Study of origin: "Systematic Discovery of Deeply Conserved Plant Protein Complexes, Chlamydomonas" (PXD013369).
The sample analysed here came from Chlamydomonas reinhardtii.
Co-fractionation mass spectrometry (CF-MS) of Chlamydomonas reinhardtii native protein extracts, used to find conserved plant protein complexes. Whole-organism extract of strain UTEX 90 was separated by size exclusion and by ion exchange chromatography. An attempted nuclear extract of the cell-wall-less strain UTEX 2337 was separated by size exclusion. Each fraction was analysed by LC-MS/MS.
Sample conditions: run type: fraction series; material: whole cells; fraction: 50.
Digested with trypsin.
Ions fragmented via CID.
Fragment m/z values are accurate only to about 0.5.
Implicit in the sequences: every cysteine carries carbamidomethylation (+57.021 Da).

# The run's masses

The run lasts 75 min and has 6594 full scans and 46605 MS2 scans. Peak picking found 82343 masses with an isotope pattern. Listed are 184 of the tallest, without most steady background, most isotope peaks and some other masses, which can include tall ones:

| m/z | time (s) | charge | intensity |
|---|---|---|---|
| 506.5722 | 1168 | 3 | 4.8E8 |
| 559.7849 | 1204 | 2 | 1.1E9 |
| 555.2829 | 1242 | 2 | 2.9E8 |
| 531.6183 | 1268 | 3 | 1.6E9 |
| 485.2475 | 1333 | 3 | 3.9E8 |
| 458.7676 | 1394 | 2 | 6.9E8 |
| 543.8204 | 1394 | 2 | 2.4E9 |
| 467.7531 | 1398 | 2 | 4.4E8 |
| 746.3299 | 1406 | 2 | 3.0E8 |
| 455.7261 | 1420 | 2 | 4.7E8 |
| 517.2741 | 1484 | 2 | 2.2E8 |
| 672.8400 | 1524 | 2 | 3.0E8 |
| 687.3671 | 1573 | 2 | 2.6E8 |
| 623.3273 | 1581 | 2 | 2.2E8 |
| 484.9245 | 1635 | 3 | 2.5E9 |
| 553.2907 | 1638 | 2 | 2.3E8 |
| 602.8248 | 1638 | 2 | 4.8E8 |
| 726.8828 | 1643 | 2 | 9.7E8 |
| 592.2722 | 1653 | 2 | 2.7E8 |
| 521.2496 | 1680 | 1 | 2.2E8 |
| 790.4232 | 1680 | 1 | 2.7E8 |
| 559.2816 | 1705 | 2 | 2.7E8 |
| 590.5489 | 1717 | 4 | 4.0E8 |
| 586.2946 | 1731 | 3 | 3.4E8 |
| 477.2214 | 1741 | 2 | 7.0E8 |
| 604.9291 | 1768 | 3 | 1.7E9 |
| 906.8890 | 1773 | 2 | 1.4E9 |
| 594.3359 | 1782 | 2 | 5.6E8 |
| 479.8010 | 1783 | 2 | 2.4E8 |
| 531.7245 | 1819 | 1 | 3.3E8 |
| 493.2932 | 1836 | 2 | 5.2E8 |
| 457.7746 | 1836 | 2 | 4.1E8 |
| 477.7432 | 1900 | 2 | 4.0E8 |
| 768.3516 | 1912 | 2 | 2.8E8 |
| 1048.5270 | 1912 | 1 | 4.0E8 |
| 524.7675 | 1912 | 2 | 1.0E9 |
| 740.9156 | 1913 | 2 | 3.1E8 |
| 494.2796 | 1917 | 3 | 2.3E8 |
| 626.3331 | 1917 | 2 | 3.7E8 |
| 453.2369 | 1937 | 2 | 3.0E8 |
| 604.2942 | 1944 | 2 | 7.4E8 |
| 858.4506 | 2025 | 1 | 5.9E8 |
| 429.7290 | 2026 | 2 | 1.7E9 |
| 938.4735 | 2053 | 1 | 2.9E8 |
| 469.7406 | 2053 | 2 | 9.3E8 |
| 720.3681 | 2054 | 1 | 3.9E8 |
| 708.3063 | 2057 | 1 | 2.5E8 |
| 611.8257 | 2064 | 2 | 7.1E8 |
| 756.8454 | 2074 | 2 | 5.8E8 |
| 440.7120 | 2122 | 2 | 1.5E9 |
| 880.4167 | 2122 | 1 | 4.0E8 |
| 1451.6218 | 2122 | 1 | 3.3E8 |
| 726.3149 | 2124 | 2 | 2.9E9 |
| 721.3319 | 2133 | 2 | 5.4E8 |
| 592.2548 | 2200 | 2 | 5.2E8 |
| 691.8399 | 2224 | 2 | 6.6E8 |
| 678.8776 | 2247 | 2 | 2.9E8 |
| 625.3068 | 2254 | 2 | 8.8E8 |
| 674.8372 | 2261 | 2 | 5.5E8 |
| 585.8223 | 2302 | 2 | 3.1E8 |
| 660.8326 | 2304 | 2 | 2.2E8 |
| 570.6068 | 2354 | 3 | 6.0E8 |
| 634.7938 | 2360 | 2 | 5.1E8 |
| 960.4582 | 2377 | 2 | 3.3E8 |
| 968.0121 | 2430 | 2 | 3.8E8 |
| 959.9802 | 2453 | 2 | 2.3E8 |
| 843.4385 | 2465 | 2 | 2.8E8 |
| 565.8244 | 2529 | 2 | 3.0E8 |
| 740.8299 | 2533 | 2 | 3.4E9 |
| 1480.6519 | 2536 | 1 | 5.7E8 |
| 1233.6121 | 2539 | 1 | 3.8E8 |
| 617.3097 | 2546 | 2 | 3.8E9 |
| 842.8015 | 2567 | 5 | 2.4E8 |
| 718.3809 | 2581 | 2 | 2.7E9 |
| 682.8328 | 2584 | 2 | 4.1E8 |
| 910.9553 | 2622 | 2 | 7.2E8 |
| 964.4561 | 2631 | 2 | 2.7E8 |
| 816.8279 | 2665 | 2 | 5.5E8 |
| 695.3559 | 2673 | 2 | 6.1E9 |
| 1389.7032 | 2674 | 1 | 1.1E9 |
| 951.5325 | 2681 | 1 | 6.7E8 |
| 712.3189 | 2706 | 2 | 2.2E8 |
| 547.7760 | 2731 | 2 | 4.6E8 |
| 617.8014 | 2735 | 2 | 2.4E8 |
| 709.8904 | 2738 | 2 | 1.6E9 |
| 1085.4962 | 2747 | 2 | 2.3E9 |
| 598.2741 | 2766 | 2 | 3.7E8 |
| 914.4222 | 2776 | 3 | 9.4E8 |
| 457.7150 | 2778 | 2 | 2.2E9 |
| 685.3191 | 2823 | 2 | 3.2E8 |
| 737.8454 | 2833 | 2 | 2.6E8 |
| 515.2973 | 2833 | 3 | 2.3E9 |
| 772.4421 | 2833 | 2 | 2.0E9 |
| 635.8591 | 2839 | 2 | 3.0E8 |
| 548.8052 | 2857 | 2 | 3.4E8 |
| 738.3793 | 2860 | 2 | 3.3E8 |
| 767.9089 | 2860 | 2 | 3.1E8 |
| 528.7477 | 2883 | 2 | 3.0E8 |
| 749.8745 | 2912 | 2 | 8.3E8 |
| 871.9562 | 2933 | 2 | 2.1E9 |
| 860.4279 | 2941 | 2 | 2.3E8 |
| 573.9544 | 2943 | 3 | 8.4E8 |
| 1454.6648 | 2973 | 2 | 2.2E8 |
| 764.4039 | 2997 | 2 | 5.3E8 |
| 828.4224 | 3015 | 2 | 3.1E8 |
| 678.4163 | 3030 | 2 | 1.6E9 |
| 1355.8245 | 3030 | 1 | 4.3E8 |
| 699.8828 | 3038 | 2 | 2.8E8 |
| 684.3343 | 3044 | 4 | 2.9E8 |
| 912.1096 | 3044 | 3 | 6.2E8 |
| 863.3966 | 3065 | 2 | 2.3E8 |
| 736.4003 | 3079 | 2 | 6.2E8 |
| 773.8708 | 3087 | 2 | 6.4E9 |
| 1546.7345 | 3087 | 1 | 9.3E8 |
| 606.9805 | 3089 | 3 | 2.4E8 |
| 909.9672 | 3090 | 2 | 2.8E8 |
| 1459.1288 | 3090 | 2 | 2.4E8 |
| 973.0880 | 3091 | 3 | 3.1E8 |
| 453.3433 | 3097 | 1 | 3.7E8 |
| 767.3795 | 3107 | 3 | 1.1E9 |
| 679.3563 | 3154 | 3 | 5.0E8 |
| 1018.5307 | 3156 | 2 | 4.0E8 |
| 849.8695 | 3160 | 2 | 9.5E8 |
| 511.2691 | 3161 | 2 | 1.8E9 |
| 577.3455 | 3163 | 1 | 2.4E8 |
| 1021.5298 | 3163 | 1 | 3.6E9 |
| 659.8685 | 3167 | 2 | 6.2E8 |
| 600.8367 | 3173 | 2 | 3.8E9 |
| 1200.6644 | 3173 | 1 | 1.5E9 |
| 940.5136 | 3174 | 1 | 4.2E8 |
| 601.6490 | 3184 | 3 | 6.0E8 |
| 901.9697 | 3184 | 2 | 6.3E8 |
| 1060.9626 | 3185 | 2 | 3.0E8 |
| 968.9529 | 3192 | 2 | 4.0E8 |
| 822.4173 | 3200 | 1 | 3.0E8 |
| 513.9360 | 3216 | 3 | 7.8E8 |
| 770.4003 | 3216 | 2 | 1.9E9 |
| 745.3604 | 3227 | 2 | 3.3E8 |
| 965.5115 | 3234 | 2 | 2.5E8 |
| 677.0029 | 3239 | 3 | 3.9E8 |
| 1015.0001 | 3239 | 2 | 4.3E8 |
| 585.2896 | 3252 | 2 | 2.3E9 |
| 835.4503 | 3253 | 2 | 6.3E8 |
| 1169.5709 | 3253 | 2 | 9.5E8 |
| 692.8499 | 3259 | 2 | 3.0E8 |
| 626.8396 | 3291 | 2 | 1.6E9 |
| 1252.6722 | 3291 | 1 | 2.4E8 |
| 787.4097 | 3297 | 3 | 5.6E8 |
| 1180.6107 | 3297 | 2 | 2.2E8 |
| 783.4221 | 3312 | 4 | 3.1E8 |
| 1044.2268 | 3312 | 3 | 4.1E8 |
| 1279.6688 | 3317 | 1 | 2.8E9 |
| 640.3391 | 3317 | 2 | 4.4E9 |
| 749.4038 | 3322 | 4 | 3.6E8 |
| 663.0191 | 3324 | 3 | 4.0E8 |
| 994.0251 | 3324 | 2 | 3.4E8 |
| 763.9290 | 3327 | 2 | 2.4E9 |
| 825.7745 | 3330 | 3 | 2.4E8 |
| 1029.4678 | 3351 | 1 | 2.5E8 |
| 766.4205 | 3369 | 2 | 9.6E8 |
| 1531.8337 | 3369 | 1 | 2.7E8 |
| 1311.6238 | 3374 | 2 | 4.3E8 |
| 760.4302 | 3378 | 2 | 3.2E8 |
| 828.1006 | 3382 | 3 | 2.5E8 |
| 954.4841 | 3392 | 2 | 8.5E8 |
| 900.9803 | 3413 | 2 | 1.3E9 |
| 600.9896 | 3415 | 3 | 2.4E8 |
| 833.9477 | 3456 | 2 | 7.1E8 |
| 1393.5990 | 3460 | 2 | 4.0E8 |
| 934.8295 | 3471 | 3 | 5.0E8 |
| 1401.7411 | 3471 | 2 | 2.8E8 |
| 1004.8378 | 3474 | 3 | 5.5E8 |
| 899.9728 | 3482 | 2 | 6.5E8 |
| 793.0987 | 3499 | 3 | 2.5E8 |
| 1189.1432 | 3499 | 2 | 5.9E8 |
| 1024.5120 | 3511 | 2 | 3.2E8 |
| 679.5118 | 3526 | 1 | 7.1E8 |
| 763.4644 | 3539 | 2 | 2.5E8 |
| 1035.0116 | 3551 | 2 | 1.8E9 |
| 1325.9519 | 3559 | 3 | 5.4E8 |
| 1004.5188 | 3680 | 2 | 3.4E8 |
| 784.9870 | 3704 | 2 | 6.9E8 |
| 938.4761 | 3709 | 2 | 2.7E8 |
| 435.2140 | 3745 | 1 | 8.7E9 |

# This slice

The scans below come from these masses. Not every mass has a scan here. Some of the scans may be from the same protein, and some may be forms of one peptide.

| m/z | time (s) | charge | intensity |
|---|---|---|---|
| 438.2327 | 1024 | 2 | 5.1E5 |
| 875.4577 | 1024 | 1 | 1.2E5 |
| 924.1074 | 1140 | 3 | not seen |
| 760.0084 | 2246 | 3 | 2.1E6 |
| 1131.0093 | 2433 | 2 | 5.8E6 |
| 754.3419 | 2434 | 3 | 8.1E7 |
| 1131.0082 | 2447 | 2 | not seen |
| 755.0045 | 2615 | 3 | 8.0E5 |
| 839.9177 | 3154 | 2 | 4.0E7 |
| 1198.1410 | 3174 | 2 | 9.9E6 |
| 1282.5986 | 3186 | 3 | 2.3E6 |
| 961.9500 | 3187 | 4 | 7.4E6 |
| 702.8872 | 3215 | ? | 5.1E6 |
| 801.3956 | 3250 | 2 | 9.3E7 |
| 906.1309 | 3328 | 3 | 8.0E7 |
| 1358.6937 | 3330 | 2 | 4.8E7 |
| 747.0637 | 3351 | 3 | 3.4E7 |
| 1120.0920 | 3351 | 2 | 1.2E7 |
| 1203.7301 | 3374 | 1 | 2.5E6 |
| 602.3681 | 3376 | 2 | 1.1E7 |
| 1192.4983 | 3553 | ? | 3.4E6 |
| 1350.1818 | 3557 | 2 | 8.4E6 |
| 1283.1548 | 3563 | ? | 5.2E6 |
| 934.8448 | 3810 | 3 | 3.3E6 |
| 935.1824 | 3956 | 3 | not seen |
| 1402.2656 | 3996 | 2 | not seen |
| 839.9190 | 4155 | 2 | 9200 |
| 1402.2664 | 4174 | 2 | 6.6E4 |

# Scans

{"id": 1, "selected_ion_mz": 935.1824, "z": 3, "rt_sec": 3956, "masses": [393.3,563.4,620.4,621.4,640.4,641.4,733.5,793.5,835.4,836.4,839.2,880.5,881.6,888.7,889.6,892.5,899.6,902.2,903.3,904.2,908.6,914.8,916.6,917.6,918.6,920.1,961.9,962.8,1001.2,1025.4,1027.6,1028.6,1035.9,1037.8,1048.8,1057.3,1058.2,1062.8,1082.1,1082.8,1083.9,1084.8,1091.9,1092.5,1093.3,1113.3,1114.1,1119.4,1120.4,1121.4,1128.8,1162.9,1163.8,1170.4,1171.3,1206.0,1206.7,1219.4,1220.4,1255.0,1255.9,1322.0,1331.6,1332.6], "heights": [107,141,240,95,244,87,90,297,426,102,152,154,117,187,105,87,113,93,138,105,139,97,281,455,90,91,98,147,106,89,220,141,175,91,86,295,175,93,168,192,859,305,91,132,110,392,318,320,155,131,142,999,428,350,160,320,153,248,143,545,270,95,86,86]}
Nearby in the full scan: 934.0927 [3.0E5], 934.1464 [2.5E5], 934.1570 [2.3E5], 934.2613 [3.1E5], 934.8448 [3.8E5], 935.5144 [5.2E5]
Assigned peaks: y3 (393.3) | y5 (563.4) | y6 (620.4) | y7 (733.5) | y8 (880.5) | y9 (1027.6) | y12 (1255.0) | y21++ (1082.1) | b7 (640.4) | b18++ (839.2) | b19++ (888.7) | b21++ (1035.9) | b22++ (1092.5) | b24++ (1170.4) | b25++ (1206.0) | y6 13C (621.4) | b7 13C (641.4) | y9 13C (1028.6) | y12 13C (1255.9)
What it could be:
- GIALEGVPNEPVTLSAGAVFFIGVAFAR at M+1 | 90%
Protein: phosphoglucomutase (alpha-D-glucose-1,6-bisphosphate-dependent) (CHLRE_03g144707v5, A0A2K3DV69)

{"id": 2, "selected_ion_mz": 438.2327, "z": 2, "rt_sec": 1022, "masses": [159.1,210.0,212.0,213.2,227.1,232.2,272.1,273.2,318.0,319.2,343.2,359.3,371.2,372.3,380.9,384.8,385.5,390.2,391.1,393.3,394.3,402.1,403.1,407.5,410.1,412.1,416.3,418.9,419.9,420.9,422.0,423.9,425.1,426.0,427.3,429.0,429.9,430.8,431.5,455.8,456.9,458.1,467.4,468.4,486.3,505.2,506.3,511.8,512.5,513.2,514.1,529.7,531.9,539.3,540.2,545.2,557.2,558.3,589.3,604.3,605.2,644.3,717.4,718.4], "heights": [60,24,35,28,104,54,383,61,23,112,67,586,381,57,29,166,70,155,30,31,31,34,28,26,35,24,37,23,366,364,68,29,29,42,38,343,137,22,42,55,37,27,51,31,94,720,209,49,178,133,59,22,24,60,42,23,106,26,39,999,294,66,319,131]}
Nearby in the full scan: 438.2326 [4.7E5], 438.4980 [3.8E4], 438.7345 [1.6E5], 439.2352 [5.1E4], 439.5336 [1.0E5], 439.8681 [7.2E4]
Assigned peaks: y2 (232.2) | y3 (319.2) | y4 (390.2) | y5 (505.2) | y6 (604.3) | y7 (717.4) | y7++ (359.3) | b2 (159.1) | b3 (272.1) | b4 (371.2) | b5 (486.3) | b6 (557.2) | b7 (644.3) | b6-H2O (539.3) | a4 (343.2) | parent-H2O++ (429.0) | b4 13C (372.3) | y4 13C (391.1) | y5 13C (506.3) | b6 13C (558.3) | y6 13C (605.2) | y7 13C (718.4)
What it could be:
- SAIVDASGR | 99%
Protein: phosphoglucomutase (alpha-D-glucose-1,6-bisphosphate-dependent) (CHLRE_03g144707v5, A0A2K3DV69)

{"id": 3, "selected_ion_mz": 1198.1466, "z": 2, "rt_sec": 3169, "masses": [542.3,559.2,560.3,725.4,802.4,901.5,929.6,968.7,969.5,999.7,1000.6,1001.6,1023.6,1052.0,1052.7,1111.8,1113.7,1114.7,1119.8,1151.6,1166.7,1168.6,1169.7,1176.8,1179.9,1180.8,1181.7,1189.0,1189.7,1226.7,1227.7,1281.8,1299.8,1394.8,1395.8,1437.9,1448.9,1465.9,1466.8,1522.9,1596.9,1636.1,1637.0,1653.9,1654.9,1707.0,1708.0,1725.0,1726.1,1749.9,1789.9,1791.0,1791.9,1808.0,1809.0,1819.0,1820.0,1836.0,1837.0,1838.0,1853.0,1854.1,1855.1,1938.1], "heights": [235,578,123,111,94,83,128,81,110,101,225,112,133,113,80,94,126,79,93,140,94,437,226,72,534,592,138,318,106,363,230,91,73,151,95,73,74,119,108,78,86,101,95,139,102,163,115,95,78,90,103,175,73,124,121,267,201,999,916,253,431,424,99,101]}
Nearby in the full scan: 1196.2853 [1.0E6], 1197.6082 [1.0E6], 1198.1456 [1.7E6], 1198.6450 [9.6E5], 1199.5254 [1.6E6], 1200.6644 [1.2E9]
Assigned peaks: y5 (559.2) | y9 (929.6) | y10 (1000.6) | y11 (1113.7) | y12 (1226.7) | y16 (1596.9) | y17 (1653.9) | y18 (1725.0) | y20 (1853.0) | y23++ (1119.8) | b4 (542.3) | b12 (1168.6) | b13 (1281.8) | b14 (1394.8) | b15 (1465.9) | b17 (1636.1) | b18 (1707.0) | b19 (1836.0) | b12-NH3 (1151.6) | b15-NH3 (1448.9) | b19-NH3 (1819.0) | a15 (1437.9) | a19 (1808.0) | parent-H2O++ (1189.0) | y5 13C (560.3) | y10 13C (1001.6) | y11 13C (1114.7) | b12 13C (1169.7) | y12 13C (1227.7) | b14 13C (1395.8) | b15 13C (1466.8) | b17 13C (1637.0) | y17 13C (1654.9) | b18 13C (1708.0) | y18 13C (1726.1) | b19-NH3 13C (1820.0) | b19 13C (1837.0) | y20 13C (1854.1)
What it could be:
- RKQEGAAGGLAELLAGLAEPAESR at M+1 | 99%
Protein: phosphoglucomutase (alpha-D-glucose-1,6-bisphosphate-dependent) (CHLRE_03g144707v5, A0A2K3DV69)

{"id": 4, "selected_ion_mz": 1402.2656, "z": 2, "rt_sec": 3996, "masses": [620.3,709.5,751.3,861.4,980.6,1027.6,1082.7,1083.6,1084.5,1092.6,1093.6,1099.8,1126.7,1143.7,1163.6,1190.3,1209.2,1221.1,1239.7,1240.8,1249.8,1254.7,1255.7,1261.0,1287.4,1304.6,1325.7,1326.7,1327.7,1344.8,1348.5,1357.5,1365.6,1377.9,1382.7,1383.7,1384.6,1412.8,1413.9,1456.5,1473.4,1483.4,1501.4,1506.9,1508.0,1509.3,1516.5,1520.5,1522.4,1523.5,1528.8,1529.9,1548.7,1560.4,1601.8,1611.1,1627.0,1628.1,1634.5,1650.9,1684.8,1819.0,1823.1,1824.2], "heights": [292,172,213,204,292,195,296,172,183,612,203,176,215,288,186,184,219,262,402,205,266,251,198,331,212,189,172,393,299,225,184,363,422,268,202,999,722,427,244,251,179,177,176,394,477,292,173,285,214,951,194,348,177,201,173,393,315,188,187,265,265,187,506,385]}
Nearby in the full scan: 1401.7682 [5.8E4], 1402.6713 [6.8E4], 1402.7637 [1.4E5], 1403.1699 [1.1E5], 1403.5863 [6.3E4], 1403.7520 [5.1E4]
Assigned peaks: y6 (620.3) | y9 (1027.6) | y10 (1126.7) | y12 (1254.7) | y13 (1325.7) | y14 (1412.8) | y16 (1627.0) | y18 (1823.1) | b10 (980.6) | b16 (1548.7) | a8 (709.5) | y12 13C (1255.7) | y14 13C (1413.9) | y16 13C (1628.1) | y18 13C (1824.2)
What it could be:
- GIALEGVPNEPVTLSAGAVFFIGVAFAR at M+1 | 55%
Protein: phosphoglucomutase (alpha-D-glucose-1,6-bisphosphate-dependent) (CHLRE_03g144707v5, A0A2K3DV69), if the peptide is right

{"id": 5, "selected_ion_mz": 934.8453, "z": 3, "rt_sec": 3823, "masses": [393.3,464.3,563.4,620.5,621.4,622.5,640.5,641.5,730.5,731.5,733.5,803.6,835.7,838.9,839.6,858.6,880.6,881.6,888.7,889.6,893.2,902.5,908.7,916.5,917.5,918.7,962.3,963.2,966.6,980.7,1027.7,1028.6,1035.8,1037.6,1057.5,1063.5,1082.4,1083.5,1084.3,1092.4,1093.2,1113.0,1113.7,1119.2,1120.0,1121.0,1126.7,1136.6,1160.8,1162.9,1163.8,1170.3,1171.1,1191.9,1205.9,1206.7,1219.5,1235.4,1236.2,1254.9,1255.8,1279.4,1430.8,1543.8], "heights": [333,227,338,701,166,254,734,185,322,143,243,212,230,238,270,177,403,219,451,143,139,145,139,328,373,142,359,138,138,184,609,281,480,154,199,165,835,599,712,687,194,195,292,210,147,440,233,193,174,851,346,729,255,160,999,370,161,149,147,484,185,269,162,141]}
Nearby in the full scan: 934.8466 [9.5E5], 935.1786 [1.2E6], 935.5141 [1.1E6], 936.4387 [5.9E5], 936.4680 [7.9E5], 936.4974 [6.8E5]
Assigned peaks: y3 (393.3) | y4 (464.3) | y5 (563.4) | y6 (620.5) | y7 (733.5) | y8 (880.6) | y9 (1027.7) | y10 (1126.7) | y12 (1254.9) | y21++ (1082.4) | b7 (640.5) | b10 (980.7) | b17++ (803.6) | b18++ (838.9) | b19++ (888.7) | b20++ (962.3) | b21++ (1035.8) | b22++ (1092.4) | b23++ (1121.0) | b24++ (1170.3) | b25++ (1205.9) | b26++ (1279.4) | b7-H2O (622.5) | b15-H2O++ (730.5) | y6 13C (621.4) | b7 13C (641.5) | y8 13C (881.6) | y9 13C (1028.6) | y12 13C (1255.8)
What it could be:
- GIALEGVPNEPVTLSAGAVFFIGVAFAR | 90%
Protein: phosphoglucomutase (alpha-D-glucose-1,6-bisphosphate-dependent) (CHLRE_03g144707v5, A0A2K3DV69)

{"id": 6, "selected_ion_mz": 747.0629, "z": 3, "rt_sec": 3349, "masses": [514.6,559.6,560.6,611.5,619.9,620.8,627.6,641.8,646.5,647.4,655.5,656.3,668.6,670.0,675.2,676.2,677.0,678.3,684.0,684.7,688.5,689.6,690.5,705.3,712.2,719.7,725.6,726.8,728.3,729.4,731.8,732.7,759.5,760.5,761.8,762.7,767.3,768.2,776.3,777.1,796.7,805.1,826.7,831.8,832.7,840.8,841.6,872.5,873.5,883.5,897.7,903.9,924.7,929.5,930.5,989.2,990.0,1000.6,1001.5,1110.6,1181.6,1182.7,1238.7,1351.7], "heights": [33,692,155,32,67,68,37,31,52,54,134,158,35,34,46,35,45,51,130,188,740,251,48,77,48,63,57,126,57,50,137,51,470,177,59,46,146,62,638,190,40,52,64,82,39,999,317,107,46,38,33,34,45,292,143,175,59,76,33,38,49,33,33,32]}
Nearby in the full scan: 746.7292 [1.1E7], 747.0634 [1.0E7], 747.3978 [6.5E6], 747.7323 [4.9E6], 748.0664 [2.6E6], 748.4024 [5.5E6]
Assigned peaks: y5 (559.6) | y6 (688.5) | y7 (759.5) | y8 (872.5) | y9 (929.5) | y10 (1000.6) | b10 (883.5) | b13 (1238.7) | b13++ (619.9) | b14++ (655.5) | b15++ (684.0) | b17++ (776.3) | b18++ (840.8) | b20++ (924.7) | b21++ (989.2) | b17-H2O++ (767.3) | b18-H2O++ (831.8) | b16-H2O++ or b16-NH3++ (731.8) | y5 13C (560.6) | y6 13C (689.6) | y7 13C (760.5) | y8 13C (873.5) | y9 13C (930.5) | y10 13C (1001.5)
What it could be:
- KQEGAAGGLAELLAGLAEPAESR at M+1 | 90%
Protein: phosphoglucomutase (alpha-D-glucose-1,6-bisphosphate-dependent) (CHLRE_03g144707v5, A0A2K3DV69)

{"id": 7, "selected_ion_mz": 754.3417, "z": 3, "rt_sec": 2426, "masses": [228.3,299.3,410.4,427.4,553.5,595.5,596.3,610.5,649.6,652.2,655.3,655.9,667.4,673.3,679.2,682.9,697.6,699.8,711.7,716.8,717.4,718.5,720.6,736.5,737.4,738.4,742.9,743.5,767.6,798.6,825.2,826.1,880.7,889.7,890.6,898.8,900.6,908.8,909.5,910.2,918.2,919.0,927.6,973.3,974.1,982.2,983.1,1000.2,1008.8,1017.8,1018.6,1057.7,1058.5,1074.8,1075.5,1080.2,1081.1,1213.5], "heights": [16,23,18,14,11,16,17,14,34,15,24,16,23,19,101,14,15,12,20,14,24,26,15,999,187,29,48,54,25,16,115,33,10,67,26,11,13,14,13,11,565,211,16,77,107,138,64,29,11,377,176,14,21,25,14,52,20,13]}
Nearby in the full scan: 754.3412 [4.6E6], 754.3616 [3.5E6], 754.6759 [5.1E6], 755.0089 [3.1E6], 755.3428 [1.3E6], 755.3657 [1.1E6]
Assigned peaks: y10 (1058.5) | y14++ (767.6) | y15++ (825.2) | y16++ (889.7) | y17++ (918.2) | y18++ (982.2) | y18+++ (655.3) | y19++ (1017.8) | y20++ (1074.8) | b3 (299.3)
What it could be:
- LNAQGEDCALMMETSGHGALR | 99%
Protein: phosphoglucomutase (alpha-D-glucose-1,6-bisphosphate-dependent) (CHLRE_03g144707v5, A0A2K3DV69)

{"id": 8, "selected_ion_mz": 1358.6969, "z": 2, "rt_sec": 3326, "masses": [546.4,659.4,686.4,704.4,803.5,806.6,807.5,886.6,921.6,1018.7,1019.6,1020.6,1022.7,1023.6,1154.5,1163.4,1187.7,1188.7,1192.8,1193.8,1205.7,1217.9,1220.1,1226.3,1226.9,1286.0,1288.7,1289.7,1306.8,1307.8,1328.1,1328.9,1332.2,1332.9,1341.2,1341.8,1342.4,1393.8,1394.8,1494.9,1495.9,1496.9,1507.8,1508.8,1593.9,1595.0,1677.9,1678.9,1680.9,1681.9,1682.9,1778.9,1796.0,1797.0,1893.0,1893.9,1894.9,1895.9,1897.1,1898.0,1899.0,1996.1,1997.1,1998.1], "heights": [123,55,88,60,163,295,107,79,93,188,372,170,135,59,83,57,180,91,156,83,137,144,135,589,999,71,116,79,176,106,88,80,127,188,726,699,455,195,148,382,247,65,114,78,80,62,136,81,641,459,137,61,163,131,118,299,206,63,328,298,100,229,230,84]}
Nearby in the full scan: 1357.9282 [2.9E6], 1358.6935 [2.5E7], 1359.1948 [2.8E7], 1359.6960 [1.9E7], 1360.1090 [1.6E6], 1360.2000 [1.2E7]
Assigned peaks: y6 (546.4) | y7 (659.4) | y8 (806.6) | y10 (1022.7) | y12 (1192.8) | y13 (1306.8) | y14 (1393.8) | y15 (1494.9) | y16 (1593.9) | y17 (1680.9) | y19 (1897.1) | y20 (1996.1) | y25++ (1226.3) | y13-H2O (1288.7) | b7-NH3 (704.4) | b8-NH3 (803.5) | b10-H2O (1018.7) | b10-NH3 (1019.6) | b12-NH3 (1205.7) | b15-NH3 (1507.8) | b17-NH3 (1677.9) | b19-H2O (1893.0) | b19-NH3 (1893.9) | y9 or b9 (921.6) | y18 or b18 (1796.0) | y8 13C (807.5) | b10-NH3 13C (1020.6) | y10 13C (1023.6) | y12 13C (1193.8) | y13 13C (1307.8) | y14 13C (1394.8) | y15 13C (1495.9) | b15-NH3 13C (1508.8) | y16 13C (1595.0) | b17-NH3 13C (1678.9) | y17 13C (1681.9) | b19-NH3 13C (1894.9) | y19 13C (1898.0) | y20 13C (1997.1)
What it could be:
- QHPGTTVVTDSVTSNGLTDFITALGGK | 99%
Protein: phosphoglucomutase (alpha-D-glucose-1,6-bisphosphate-dependent) (CHLRE_03g144707v5, A0A2K3DV69)

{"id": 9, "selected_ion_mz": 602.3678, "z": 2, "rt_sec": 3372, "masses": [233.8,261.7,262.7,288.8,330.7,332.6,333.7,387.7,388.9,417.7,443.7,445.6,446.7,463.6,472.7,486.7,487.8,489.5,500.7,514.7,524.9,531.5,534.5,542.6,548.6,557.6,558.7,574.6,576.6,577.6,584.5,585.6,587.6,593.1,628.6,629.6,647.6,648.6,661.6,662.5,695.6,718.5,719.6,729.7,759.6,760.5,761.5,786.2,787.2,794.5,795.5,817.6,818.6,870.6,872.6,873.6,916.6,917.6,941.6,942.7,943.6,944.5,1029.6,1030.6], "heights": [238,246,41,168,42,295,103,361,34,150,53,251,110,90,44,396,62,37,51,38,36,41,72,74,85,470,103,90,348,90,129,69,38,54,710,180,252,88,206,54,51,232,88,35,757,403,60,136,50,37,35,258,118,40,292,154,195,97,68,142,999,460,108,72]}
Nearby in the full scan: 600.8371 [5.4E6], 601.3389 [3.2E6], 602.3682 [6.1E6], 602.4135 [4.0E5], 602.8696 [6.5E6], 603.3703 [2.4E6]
Assigned peaks: y3 (387.7) | y4 (486.7) | y5 (557.6) | y6 (628.6) | y7 (759.6) | y8 (872.6) | y9 (943.6) | y9++ (472.7) | b3 (332.6) | b4 (445.6) | b5 (576.6) | b6 (647.6) | b7 (718.5) | b8 (817.6) | b9 (916.6) | y3 13C (388.9) | y4 13C (487.8) | y5 13C (558.7) | b5 13C (577.6) | b6 13C (648.6) | b7 13C (719.6) | y7 13C (760.5) | b8 13C (818.6) | y8 13C (873.6) | b9 13C (917.6) | y9 13C (944.5)
What it could be:
- FIALMAAVVLR | 99%
Protein: phosphoglucomutase (alpha-D-glucose-1,6-bisphosphate-dependent) (CHLRE_03g144707v5, A0A2K3DV69)

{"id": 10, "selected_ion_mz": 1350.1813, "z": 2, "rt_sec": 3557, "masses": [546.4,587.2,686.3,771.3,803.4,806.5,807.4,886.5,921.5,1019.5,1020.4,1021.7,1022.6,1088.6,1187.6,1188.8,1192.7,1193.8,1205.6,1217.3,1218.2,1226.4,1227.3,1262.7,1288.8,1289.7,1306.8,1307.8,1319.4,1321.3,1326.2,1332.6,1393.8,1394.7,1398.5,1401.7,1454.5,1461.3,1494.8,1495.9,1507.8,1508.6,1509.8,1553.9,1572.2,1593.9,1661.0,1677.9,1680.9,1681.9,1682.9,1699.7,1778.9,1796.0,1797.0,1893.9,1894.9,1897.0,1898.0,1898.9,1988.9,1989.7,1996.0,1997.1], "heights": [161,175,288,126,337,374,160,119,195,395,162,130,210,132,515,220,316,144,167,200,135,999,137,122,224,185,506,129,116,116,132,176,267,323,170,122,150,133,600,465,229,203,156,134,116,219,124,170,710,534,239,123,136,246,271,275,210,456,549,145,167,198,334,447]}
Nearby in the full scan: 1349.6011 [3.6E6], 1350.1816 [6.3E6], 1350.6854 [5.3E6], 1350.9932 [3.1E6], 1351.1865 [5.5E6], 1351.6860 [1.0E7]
Against scan 8, this peptide measures about 17.03 Da lighter. Recurring here: that scan's y13, y14, y15, y16, y17, y19, y20 and y25++.
Assigned peaks: y6 (546.4) | y8 (806.5) | y9 (921.5) | y10 (1022.6) | y12 (1192.7) | y13 (1306.8) | y14 (1393.8) | y15 (1494.8) | y16 (1593.9) | y17 (1680.9) | y18 (1796.0) | y19 (1897.0) | y20 (1996.0) | y25++ (1226.4) | b8 (803.4) | b10 (1019.5) | b12 (1205.6) | b15 (1507.8) | b17 (1677.9) | b18 (1778.9) | b19 (1893.9) | y25-H2O++ (1217.3) | b6-H2O (587.2) | b7-H2O (686.3) | b9-H2O (886.5) | b11-H2O (1088.6) | b12-H2O (1187.6) | y8 13C (807.4) | b10 13C (1020.4) | b12-H2O 13C (1188.8) | y12 13C (1193.8) | y13 13C (1307.8) | y15 13C (1495.9) | b15 13C (1508.6) | y17 13C (1681.9) | y18 13C (1797.0) | b19 13C (1894.9) | y19 13C (1898.0) | y20 13C (1997.1)
What it could be:
- [Gln->pyro-Glu]-QHPGTTVVTDSVTSNGLTDFITALGGK | 99%
Protein: phosphoglucomutase (alpha-D-glucose-1,6-bisphosphate-dependent) (CHLRE_03g144707v5, A0A2K3DV69)

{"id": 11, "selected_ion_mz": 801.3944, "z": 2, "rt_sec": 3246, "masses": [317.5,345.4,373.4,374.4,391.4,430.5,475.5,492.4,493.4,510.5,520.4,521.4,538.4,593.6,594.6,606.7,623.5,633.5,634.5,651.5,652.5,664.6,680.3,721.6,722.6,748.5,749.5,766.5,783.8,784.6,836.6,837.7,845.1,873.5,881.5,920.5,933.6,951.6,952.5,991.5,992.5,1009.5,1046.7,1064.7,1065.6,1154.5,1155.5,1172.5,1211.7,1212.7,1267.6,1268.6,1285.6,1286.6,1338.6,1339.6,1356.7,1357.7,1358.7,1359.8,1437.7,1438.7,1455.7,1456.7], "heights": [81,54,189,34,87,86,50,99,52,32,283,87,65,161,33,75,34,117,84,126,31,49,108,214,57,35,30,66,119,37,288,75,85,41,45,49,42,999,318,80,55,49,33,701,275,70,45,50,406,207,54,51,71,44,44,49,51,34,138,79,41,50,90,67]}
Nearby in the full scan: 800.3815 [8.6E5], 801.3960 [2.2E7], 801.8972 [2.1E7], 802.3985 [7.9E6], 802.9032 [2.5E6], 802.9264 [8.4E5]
Assigned peaks: y3 (317.5) | y4 (430.5) | y5 (593.6) | y6 (664.6) | y7 (721.6) | y8 (836.6) | y9 (951.6) | y10 (1064.7) | y11 (1211.7) | y11++ (606.7) | y12 (1358.7) | y12++ (680.3) | b3 (391.4) | b4 (538.4) | b5 (651.5) | b6 (766.5) | b7 (881.5) | b9 (1009.5) | b10 (1172.5) | b11 (1285.6) | b12 (1356.7) | b13 (1455.7) | y9-H2O (933.6) | y10-H2O (1046.7) | b3-H2O (373.4) | b4-H2O (520.4) | b5-H2O (633.5) | b6-H2O (748.5) | b8-H2O (920.5) | b9-H2O (991.5) | b10-H2O (1154.5) | b11-H2O (1267.6) | b13-H2O (1437.7) | a4 (510.5) | a5 (623.5) | y5 13C (594.6) | b5 13C (652.5) | y7 13C (722.6) | y8 13C (837.7) | y9 13C (952.5) | y10 13C (1065.6) | y11 13C (1212.7) | b11 13C (1286.6) | b12 13C (1357.7) | y12 13C (1359.8) | b13 13C (1456.7)
What it could be:
- ENFFLDDGAYLAVK | 99%
Protein: phosphoglucomutase (alpha-D-glucose-1,6-bisphosphate-dependent) (CHLRE_03g144707v5, A0A2K3DV69)

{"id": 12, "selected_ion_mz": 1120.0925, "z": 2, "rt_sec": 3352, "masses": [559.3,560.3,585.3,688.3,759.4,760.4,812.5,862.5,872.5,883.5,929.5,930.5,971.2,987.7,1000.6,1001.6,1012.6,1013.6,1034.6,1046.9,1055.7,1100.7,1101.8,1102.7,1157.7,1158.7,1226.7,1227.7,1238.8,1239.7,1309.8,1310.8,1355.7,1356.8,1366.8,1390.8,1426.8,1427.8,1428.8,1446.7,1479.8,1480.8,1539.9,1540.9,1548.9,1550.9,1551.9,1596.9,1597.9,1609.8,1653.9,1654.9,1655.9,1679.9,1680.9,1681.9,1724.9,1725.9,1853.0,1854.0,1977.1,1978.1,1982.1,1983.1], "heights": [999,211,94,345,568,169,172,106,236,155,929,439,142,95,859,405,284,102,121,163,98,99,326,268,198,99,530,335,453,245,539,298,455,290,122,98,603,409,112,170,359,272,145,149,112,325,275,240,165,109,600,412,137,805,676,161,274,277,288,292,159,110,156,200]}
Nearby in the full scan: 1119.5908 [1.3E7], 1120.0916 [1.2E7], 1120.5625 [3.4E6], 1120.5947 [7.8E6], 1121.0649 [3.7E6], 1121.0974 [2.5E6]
Assigned peaks: y5 (559.3) | y6 (688.3) | y7 (759.4) | y8 (872.5) | y9 (929.5) | y10 (1000.6) | y12 (1226.7) | y13 (1355.7) | y14 (1426.8) | y15 (1539.9) | y16 (1596.9) | y17 (1653.9) | y18 (1724.9) | y20 (1853.0) | y21 (1982.1) | y22++ (1055.7) | b6 (585.3) | b9 (812.5) | b10 (883.5) | b11 (1012.6) | b13 (1238.8) | b14 (1309.8) | b15 (1366.8) | b16 (1479.8) | b17 (1550.9) | b18 (1679.9) | b21 (1977.1) | y5 13C (560.3) | y7 13C (760.4) | y9 13C (930.5) | y10 13C (1001.6) | b11 13C (1013.6) | y12 13C (1227.7) | b13 13C (1239.7) | b14 13C (1310.8) | y13 13C (1356.8) | y14 13C (1427.8) | b16 13C (1480.8) | y15 13C (1540.9) | b17 13C (1551.9) | y16 13C (1597.9) | y17 13C (1654.9) | b18 13C (1680.9) | y18 13C (1725.9) | y20 13C (1854.0) | b21 13C (1978.1) | y21 13C (1983.1)
What it could be:
- KQEGAAGGLAELLAGLAEPAESR at M+1 | 99%
Protein: phosphoglucomutase (alpha-D-glucose-1,6-bisphosphate-dependent) (CHLRE_03g144707v5, A0A2K3DV69)

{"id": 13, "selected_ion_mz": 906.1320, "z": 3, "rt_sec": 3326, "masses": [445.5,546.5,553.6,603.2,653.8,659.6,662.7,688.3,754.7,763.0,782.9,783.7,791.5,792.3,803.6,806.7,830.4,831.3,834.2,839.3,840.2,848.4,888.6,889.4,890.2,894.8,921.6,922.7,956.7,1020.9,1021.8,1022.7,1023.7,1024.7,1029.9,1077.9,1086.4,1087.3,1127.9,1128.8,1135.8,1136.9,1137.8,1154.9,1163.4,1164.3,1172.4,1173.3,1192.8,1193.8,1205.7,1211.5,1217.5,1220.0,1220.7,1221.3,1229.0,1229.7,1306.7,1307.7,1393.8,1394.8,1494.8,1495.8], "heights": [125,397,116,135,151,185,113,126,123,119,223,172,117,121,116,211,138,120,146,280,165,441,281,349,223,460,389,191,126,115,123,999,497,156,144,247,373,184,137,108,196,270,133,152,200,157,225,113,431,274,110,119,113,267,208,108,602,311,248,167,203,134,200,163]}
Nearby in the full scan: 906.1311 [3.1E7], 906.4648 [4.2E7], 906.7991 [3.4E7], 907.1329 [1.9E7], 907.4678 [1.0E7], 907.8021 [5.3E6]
The same neutral mass as scan 8, in a different charge state and at about the same time. Shared peaks include that scan's y6, y7, y8, y10, y12 and y15.
Assigned peaks: y5 (445.5) | y6 (546.5) | y7 (659.6) | y8 (806.7) | y10 (1022.7) | y11 (1135.8) | y12 (1192.8) | y15 (1494.8) | b13++ (662.7) | b15++ (763.0) | b16++ (791.5) | b17++ (848.4) | b20++ (1029.9) | b21++ (1086.4) | b22++ (1136.9) | b23++ (1172.4) | b24++ (1229.0) | b12-NH3 (1205.7) | b23-H2O++ (1163.4) | y9 or b9 (921.6) | y13 or b13-NH3 (1306.7) | y14 or b14-NH3 (1393.8) | y10 13C (1023.7) | y12 13C (1193.8) | y15 13C (1495.8)
What it could be:
- QHPGTTVVTDSVTSNGLTDFITALGGK | 99%
Protein: phosphoglucomutase (alpha-D-glucose-1,6-bisphosphate-dependent) (CHLRE_03g144707v5, A0A2K3DV69)

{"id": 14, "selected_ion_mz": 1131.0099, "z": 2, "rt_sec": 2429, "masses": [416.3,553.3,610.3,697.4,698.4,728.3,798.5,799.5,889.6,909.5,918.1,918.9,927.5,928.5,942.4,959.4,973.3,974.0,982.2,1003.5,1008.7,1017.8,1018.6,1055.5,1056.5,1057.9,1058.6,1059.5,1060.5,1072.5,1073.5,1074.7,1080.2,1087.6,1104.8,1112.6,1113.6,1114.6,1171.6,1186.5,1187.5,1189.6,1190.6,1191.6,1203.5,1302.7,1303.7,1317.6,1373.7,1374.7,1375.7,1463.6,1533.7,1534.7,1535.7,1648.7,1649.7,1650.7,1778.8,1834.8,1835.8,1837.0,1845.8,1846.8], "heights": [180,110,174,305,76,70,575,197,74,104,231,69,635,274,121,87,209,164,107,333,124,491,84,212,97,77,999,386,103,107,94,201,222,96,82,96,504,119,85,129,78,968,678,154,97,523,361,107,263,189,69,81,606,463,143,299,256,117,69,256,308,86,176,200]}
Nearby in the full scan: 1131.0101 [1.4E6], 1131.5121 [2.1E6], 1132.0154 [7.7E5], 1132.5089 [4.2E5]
Same neutral mass as scan 7, in a different charge state and at about the same time. The peaks in common include that scan's y10, y16++, y17++, y18++, y19++ and y20++.
Assigned peaks: y4 (416.3) | y5 (553.3) | y6 (610.3) | y7 (697.4) | y8 (798.5) | y9 (927.5) | y10 (1058.6) | y11 (1189.6) | y12 (1302.7) | y13 (1373.7) | y14 (1533.7) | y15 (1648.7) | y16++ (889.6) | y17 (1834.8) | y17++ (918.1) | y18++ (982.2) | y19++ (1017.8) | y20++ (1074.7) | b7 (728.3) | b9 (959.4) | b10 (1072.5) | b11 (1203.5) | b13 (1463.6) | b17 (1845.8) | y9-H2O (909.5) | y11-H2O (1171.6) | b9-NH3 (942.4) | b10-NH3 (1055.5) | b11-NH3 (1186.5) | b12-NH3 (1317.6) | y7 13C (698.4) | y8 13C (799.5) | y9 13C (928.5) | b10-NH3 13C (1056.5) | y10 13C (1059.5) | b11-NH3 13C (1187.5) | y11 13C (1190.6) | y12 13C (1303.7) | y13 13C (1374.7) | y14 13C (1534.7) | y15 13C (1649.7) | y17 13C (1835.8) | b17 13C (1846.8)
What it could be:
- LNAQGEDCALMMETSGHGALR | 99%
Protein: phosphoglucomutase (alpha-D-glucose-1,6-bisphosphate-dependent) (CHLRE_03g144707v5, A0A2K3DV69)

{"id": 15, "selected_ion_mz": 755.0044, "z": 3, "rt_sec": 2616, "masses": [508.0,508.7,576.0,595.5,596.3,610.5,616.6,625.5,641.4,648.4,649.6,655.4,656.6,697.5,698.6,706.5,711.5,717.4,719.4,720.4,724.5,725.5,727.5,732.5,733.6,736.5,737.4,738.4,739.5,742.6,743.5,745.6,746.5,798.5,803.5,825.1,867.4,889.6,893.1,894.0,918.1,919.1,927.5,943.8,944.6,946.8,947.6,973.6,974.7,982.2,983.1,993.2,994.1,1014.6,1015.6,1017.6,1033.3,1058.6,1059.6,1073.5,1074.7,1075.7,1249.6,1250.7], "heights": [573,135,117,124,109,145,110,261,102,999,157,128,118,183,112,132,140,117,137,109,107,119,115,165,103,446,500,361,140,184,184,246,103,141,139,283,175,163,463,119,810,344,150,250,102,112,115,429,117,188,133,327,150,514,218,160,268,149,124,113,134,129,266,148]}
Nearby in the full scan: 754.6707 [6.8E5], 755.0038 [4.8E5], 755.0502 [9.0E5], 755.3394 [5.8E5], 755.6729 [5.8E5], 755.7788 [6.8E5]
Assigned peaks: y6 (610.5) | y7 (697.5) | y8 (798.5) | y9 (927.5) | y10 (1058.6) | y11++ (595.5) | y15++ (825.1) | y16++ (889.6) | y17++ (918.1) | y18++ (982.2) | y19++ (1017.6) | b10 (1073.5) | y10 13C (1059.6)
What it could be:
- LN[Deamidated]AQGEDCALMMETSGHGALR at M+1 | 75%
- LNAQ[Deamidated]GEDCALMMETSGHGALR at M+1 | 10%
Protein: phosphoglucomutase (alpha-D-glucose-1,6-bisphosphate-dependent) (CHLRE_03g144707v5, A0A2K3DV69)

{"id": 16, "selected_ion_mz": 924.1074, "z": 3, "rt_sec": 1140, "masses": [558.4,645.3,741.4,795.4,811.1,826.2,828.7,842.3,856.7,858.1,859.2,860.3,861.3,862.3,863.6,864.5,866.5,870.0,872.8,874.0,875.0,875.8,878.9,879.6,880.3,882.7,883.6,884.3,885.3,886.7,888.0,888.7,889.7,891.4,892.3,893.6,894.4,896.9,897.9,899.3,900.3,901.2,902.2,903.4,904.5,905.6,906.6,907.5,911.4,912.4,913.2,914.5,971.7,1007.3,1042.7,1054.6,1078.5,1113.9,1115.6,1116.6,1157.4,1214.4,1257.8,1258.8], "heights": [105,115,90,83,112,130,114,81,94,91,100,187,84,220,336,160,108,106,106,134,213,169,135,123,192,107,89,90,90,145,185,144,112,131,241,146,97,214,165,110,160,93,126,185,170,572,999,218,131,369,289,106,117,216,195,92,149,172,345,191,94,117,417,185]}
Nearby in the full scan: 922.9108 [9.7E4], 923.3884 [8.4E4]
Assigned peaks: y7 (645.3) | y10 (860.3) | y13 (1115.6) | y19++ (863.6) | y21++ (971.7) | y22++ (1007.3) | y23++ (1042.7) | y25++ (1113.9) | y28++ (1214.4) | y29++ (1257.8) | b18++ (828.7) | y10 13C (861.3) | y13 13C (1116.6)
What it could be:
- QQSGGSAAAATDRPQASAPSASGAPSGAASR | 90%
Protein: Uncharacterized protein (CHLRE_06g308650v5, A0A2K3DRI4)

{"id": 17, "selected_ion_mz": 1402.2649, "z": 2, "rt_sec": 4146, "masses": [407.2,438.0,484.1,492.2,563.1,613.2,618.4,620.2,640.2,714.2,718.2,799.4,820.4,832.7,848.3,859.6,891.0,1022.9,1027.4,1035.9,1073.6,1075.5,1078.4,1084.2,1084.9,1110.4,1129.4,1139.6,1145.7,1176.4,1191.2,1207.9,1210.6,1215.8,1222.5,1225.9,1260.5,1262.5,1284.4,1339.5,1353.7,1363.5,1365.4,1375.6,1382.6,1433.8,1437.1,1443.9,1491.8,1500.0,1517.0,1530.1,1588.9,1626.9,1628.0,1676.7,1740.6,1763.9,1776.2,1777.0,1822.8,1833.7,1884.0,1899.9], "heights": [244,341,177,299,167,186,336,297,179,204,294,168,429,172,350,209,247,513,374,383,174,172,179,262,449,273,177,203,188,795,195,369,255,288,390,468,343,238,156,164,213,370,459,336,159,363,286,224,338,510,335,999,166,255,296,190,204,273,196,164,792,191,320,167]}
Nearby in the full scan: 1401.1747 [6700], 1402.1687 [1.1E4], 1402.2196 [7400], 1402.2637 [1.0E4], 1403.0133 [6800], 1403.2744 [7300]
Assigned peaks: no assignments
What it could be: no confident match

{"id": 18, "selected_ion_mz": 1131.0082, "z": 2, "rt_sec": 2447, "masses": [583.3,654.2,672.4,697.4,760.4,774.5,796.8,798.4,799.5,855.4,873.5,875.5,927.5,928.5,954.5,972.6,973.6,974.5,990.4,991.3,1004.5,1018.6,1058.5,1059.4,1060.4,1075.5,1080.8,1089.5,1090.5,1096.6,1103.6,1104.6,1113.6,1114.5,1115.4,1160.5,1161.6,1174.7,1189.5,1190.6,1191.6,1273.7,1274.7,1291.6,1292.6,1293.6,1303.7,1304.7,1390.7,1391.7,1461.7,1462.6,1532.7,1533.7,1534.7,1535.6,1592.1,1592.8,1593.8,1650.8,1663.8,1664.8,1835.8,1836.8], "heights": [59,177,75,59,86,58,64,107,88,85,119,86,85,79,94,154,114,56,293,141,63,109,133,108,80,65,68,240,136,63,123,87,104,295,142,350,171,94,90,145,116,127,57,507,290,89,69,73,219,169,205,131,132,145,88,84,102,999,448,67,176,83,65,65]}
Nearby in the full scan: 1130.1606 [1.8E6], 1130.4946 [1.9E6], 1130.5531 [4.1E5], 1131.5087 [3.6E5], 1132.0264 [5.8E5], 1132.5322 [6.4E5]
The same precursor as scan 14 and at about the same time. Recurring here: that scan's y7, y8, y9, y10, y11 and y14.
Assigned peaks: y7 (697.4) | y8 (798.4) | y9 (927.5) | y10 (1058.5) | y11 (1189.5) | y14 (1533.7) | y10 13C (1059.4) | y14 13C (1534.7)
What it could be:
- LNAQGEDCALMMETSGHGALR | 90%
Protein: phosphoglucomutase (alpha-D-glucose-1,6-bisphosphate-dependent) (CHLRE_03g144707v5, A0A2K3DV69)

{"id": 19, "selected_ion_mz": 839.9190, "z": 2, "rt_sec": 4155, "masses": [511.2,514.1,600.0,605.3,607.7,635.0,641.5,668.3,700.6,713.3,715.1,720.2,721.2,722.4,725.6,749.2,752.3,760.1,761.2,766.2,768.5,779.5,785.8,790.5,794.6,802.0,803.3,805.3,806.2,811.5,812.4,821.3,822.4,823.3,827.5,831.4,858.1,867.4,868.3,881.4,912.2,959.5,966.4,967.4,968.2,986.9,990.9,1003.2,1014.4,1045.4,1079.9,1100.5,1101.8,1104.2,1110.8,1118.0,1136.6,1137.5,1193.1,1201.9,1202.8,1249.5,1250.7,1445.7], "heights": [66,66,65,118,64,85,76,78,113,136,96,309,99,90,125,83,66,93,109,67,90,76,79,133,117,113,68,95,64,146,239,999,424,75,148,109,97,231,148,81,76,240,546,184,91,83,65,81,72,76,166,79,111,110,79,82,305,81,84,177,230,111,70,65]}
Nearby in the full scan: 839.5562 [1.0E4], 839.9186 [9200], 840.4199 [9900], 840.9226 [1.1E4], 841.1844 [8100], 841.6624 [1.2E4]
Assigned peaks: y5 (605.3) | y6 (720.2) | y7 (867.4) | y8 (966.4) | y10 (1136.6) | y11 (1249.5) | y13++ (725.6) | b8 (713.3) | b9 (812.4) | b10 (959.5) | y6 13C (721.2) | y7 13C (868.3) | y8 13C (967.4) | y10 13C (1137.5) | y11 13C (1250.7)
What it could be:
- ASAAELGIVFDTDVDR | 99%
Protein: phosphoglucomutase (alpha-D-glucose-1,6-bisphosphate-dependent) (CHLRE_03g144707v5, A0A2K3DV69)

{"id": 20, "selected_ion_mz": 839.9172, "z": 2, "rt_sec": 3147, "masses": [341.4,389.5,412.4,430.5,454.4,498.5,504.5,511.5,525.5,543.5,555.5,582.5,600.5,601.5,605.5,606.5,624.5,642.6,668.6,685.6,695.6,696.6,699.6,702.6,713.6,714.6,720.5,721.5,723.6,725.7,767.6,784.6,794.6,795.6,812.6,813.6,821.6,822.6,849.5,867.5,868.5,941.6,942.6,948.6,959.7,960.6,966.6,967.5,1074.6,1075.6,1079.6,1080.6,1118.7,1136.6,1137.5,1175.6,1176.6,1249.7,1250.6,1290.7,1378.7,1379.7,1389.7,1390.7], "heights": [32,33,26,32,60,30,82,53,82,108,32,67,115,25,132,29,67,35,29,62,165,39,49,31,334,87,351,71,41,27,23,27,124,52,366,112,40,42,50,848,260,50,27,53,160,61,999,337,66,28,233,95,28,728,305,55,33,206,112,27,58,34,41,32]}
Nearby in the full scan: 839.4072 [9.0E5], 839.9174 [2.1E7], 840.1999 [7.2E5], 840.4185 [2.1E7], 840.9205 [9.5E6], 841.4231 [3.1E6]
The same precursor as scan 19, but 17 min earlier. Recurring here: scan 19's b9, b10, y5, y6, y7, y8, y10 and y11.
Assigned peaks: y3 (389.5) | y4 (504.5) | y5 (605.5) | y6 (720.5) | y7 (867.5) | y8 (966.6) | y9 (1079.6) | y10 (1136.6) | y11 (1249.7) | b5 (430.5) | b6 (543.5) | b7 (600.5) | b8 (713.6) | b9 (812.6) | b10 (959.7) | b11 (1074.6) | b12 (1175.6) | b13 (1290.7) | b14 (1389.7) | y7-H2O (849.5) | y8-H2O (948.6) | y10-H2O (1118.7) | b5-H2O (412.4) | b6-H2O (525.5) | b7-H2O (582.5) | b8-H2O (695.6) | b9-H2O (794.6) | b10-H2O (941.6) | a8 (685.6) | a9 (784.6) | b7 13C (601.5) | y5 13C (606.5) | b8-H2O 13C (696.6) | b8 13C (714.6) | y6 13C (721.5) | b9-H2O 13C (795.6) | b9 13C (813.6) | y7 13C (868.5) | b10-H2O 13C (942.6) | b10 13C (960.6) | y8 13C (967.5) | b11 13C (1075.6) | y9 13C (1080.6) | y10 13C (1137.5) | b12 13C (1176.6) | y11 13C (1250.6) | b14 13C (1390.7)
What it could be:
- ASAAELGIVFDTDVDR | 99%
Protein: phosphoglucomutase (alpha-D-glucose-1,6-bisphosphate-dependent) (CHLRE_03g144707v5, A0A2K3DV69)

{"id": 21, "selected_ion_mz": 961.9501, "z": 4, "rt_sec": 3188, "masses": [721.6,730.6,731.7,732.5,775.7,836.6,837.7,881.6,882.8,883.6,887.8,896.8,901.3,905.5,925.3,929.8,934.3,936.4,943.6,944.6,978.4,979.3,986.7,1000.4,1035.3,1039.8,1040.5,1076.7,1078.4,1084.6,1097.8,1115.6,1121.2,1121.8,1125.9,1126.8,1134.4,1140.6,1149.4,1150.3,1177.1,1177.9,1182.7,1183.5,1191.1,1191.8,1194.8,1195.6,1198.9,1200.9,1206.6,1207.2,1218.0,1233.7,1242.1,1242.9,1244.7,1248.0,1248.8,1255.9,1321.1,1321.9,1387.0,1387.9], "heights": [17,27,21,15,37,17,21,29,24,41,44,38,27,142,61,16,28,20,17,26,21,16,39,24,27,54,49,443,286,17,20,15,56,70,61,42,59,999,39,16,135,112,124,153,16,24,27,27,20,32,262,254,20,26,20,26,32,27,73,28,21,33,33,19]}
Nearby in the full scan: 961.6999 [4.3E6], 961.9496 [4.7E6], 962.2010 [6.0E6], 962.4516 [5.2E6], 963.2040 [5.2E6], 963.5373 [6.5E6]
Assigned peaks: y21++ (1140.6) | y33+++ (1206.6) | b22-H2O++ or b22-NH3++ (1177.9)
What it could be:
- LNAQGEDCALMMETSGHGALRENFFLDDGAYLAVK at M+1 | 95%
Protein: phosphoglucomutase (alpha-D-glucose-1,6-bisphosphate-dependent) (CHLRE_03g144707v5, A0A2K3DV69)

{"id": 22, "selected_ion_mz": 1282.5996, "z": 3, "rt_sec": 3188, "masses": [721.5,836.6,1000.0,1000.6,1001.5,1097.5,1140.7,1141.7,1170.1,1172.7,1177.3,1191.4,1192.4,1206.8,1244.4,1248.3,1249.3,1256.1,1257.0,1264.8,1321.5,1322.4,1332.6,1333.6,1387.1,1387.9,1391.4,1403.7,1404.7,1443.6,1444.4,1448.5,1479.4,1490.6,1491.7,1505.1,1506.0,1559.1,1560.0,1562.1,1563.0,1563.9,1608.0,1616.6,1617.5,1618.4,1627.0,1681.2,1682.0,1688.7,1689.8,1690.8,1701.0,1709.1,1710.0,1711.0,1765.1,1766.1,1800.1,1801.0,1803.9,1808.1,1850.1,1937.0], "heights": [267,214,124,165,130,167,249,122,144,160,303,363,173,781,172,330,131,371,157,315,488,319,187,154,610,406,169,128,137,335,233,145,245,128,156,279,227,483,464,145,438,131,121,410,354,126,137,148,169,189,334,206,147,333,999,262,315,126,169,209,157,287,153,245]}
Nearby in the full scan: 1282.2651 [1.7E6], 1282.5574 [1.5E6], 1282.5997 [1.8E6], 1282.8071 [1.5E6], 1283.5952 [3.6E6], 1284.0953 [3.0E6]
Assigned peaks: y7 (721.5) | y8 (836.6) | y18++ (1000.6) | y20++ (1097.5) | y22++ (1191.4) | y23++ (1256.1) | y24++ (1321.5) | y25++ (1387.1) | y26++ (1443.6) | y27++ (1479.4) | y28++ (1559.1) | y29++ (1616.6) | y30++ (1681.2) | y31++ (1710.0) | y33+++ (1206.8) | b25++ (1391.4) | b27++ (1505.1) | b28++ (1563.0) | b30++ (1627.0) | b32++ (1765.1) | b34++ (1850.1)
What it could be:
- LNAQGEDCALMMETSGHGALREN[Deamidated]FFLDDGAYLAVK at M+1 | 90%
Protein: phosphoglucomutase (alpha-D-glucose-1,6-bisphosphate-dependent) (CHLRE_03g144707v5, A0A2K3DV69)

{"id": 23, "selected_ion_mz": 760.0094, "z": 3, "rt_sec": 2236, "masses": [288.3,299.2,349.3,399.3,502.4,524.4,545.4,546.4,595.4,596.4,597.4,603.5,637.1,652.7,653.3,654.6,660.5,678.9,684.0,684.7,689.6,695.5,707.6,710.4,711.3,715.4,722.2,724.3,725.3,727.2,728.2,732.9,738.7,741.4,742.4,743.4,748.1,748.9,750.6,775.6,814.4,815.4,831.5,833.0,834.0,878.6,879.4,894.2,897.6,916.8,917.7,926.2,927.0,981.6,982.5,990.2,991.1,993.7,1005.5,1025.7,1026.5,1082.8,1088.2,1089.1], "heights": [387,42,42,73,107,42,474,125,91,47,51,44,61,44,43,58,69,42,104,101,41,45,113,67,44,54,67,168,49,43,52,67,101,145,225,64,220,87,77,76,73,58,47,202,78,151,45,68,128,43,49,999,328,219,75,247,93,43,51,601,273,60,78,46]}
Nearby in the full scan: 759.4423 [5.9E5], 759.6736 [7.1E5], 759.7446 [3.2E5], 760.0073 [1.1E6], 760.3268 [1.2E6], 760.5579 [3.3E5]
Assigned peaks: y2 (288.3) | y11++ (603.5) | y13++ (695.5) | y15++ (833.0) | y16++ (897.6) | y17++ (926.2) | y18++ (990.2) | y19++ (1025.7) | y19+++ (684.0) | b3 (299.2) | b7 (728.2)
What it could be:
- LNAQGEDCALMM[Oxidation]ETSGHGALR at M+1 | 55%
- LNAQGEDCALM[Oxidation]METSGHGALR at M+1 | 45%
Same sequence; the site is what is uncertain.
Protein: phosphoglucomutase (alpha-D-glucose-1,6-bisphosphate-dependent) (CHLRE_03g144707v5, A0A2K3DV69)

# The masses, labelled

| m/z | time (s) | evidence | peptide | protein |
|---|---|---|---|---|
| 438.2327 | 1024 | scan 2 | SAIVDASGR | phosphoglucomutase (alpha-D-glucose-1,6-bisphosphate-dependent) (A0A2K3DV69) |
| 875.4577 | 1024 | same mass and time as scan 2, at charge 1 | SAIVDASGR | phosphoglucomutase (alpha-D-glucose-1,6-bisphosphate-dependent) (A0A2K3DV69) |
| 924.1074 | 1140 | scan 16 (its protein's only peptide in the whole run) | QQSGGSAAAATDRPQASAPSASGAPSGAASR | Uncharacterized protein (A0A2K3DRI4) (rests on one peptide) |
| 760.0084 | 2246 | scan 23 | LNAQGEDCALMM[Oxidation]ETSGHGALR at M+1 (site uncertain) | phosphoglucomutase (alpha-D-glucose-1,6-bisphosphate-dependent) (A0A2K3DV69) |
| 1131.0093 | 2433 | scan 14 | LNAQGEDCALMMETSGHGALR | phosphoglucomutase (alpha-D-glucose-1,6-bisphosphate-dependent) (A0A2K3DV69) |
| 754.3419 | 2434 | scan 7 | LNAQGEDCALMMETSGHGALR | phosphoglucomutase (alpha-D-glucose-1,6-bisphosphate-dependent) (A0A2K3DV69) |
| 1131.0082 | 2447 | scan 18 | LNAQGEDCALMMETSGHGALR | phosphoglucomutase (alpha-D-glucose-1,6-bisphosphate-dependent) (A0A2K3DV69) |
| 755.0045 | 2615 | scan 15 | LN[Deamidated]AQGEDCALMMETSGHGALR at M+1 (uncertain) | phosphoglucomutase (alpha-D-glucose-1,6-bisphosphate-dependent) (A0A2K3DV69) |
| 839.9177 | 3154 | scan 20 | ASAAELGIVFDTDVDR | phosphoglucomutase (alpha-D-glucose-1,6-bisphosphate-dependent) (A0A2K3DV69) |
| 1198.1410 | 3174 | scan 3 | RKQEGAAGGLAELLAGLAEPAESR at M+1 | phosphoglucomutase (alpha-D-glucose-1,6-bisphosphate-dependent) (A0A2K3DV69) |
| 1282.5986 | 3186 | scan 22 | LNAQGEDCALMMETSGHGALREN[Deamidated]FFLDDGAYLAVK at M+1 | phosphoglucomutase (alpha-D-glucose-1,6-bisphosphate-dependent) (A0A2K3DV69) |
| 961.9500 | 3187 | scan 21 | LNAQGEDCALMMETSGHGALRENFFLDDGAYLAVK at M+1 | phosphoglucomutase (alpha-D-glucose-1,6-bisphosphate-dependent) (A0A2K3DV69) |
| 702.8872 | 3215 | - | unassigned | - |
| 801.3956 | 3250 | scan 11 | ENFFLDDGAYLAVK | phosphoglucomutase (alpha-D-glucose-1,6-bisphosphate-dependent) (A0A2K3DV69) |
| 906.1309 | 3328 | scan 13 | QHPGTTVVTDSVTSNGLTDFITALGGK | phosphoglucomutase (alpha-D-glucose-1,6-bisphosphate-dependent) (A0A2K3DV69) |
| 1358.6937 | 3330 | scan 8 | QHPGTTVVTDSVTSNGLTDFITALGGK | phosphoglucomutase (alpha-D-glucose-1,6-bisphosphate-dependent) (A0A2K3DV69) |
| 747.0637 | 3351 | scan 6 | KQEGAAGGLAELLAGLAEPAESR at M+1 | phosphoglucomutase (alpha-D-glucose-1,6-bisphosphate-dependent) (A0A2K3DV69) |
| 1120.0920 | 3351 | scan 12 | KQEGAAGGLAELLAGLAEPAESR at M+1 | phosphoglucomutase (alpha-D-glucose-1,6-bisphosphate-dependent) (A0A2K3DV69) |
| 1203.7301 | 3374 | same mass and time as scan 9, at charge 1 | FIALMAAVVLR | phosphoglucomutase (alpha-D-glucose-1,6-bisphosphate-dependent) (A0A2K3DV69) |
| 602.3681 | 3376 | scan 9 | FIALMAAVVLR | phosphoglucomutase (alpha-D-glucose-1,6-bisphosphate-dependent) (A0A2K3DV69) |
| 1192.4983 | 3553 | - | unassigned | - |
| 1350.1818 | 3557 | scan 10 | [Gln->pyro-Glu]-QHPGTTVVTDSVTSNGLTDFITALGGK | phosphoglucomutase (alpha-D-glucose-1,6-bisphosphate-dependent) (A0A2K3DV69) |
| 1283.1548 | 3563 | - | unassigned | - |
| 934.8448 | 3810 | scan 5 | GIALEGVPNEPVTLSAGAVFFIGVAFAR | phosphoglucomutase (alpha-D-glucose-1,6-bisphosphate-dependent) (A0A2K3DV69) |
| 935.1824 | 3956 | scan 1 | GIALEGVPNEPVTLSAGAVFFIGVAFAR at M+1 | phosphoglucomutase (alpha-D-glucose-1,6-bisphosphate-dependent) (A0A2K3DV69) |
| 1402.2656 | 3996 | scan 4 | GIALEGVPNEPVTLSAGAVFFIGVAFAR at M+1 (uncertain) | phosphoglucomutase (alpha-D-glucose-1,6-bisphosphate-dependent) (A0A2K3DV69), if the peptide is right |
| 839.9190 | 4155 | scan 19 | ASAAELGIVFDTDVDR | phosphoglucomutase (alpha-D-glucose-1,6-bisphosphate-dependent) (A0A2K3DV69) |
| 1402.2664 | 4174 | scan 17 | unassigned | - |

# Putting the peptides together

- Scans 1, 2, 3, 5, 6, 7, 8, 9, 10, 11, 12, 13, 14, 15, 18, 19, 20, 21, 22 and 23: 10 peptides of phosphoglucomutase (alpha-D-glucose-1,6-bisphosphate-dependent) (CHLRE_03g144707v5, A0A2K3DV69). These scans cover residues 120-147, 441-465, 472-509, 527-561 and 569-592 of its 745 residues. Scan 4 may belong here too.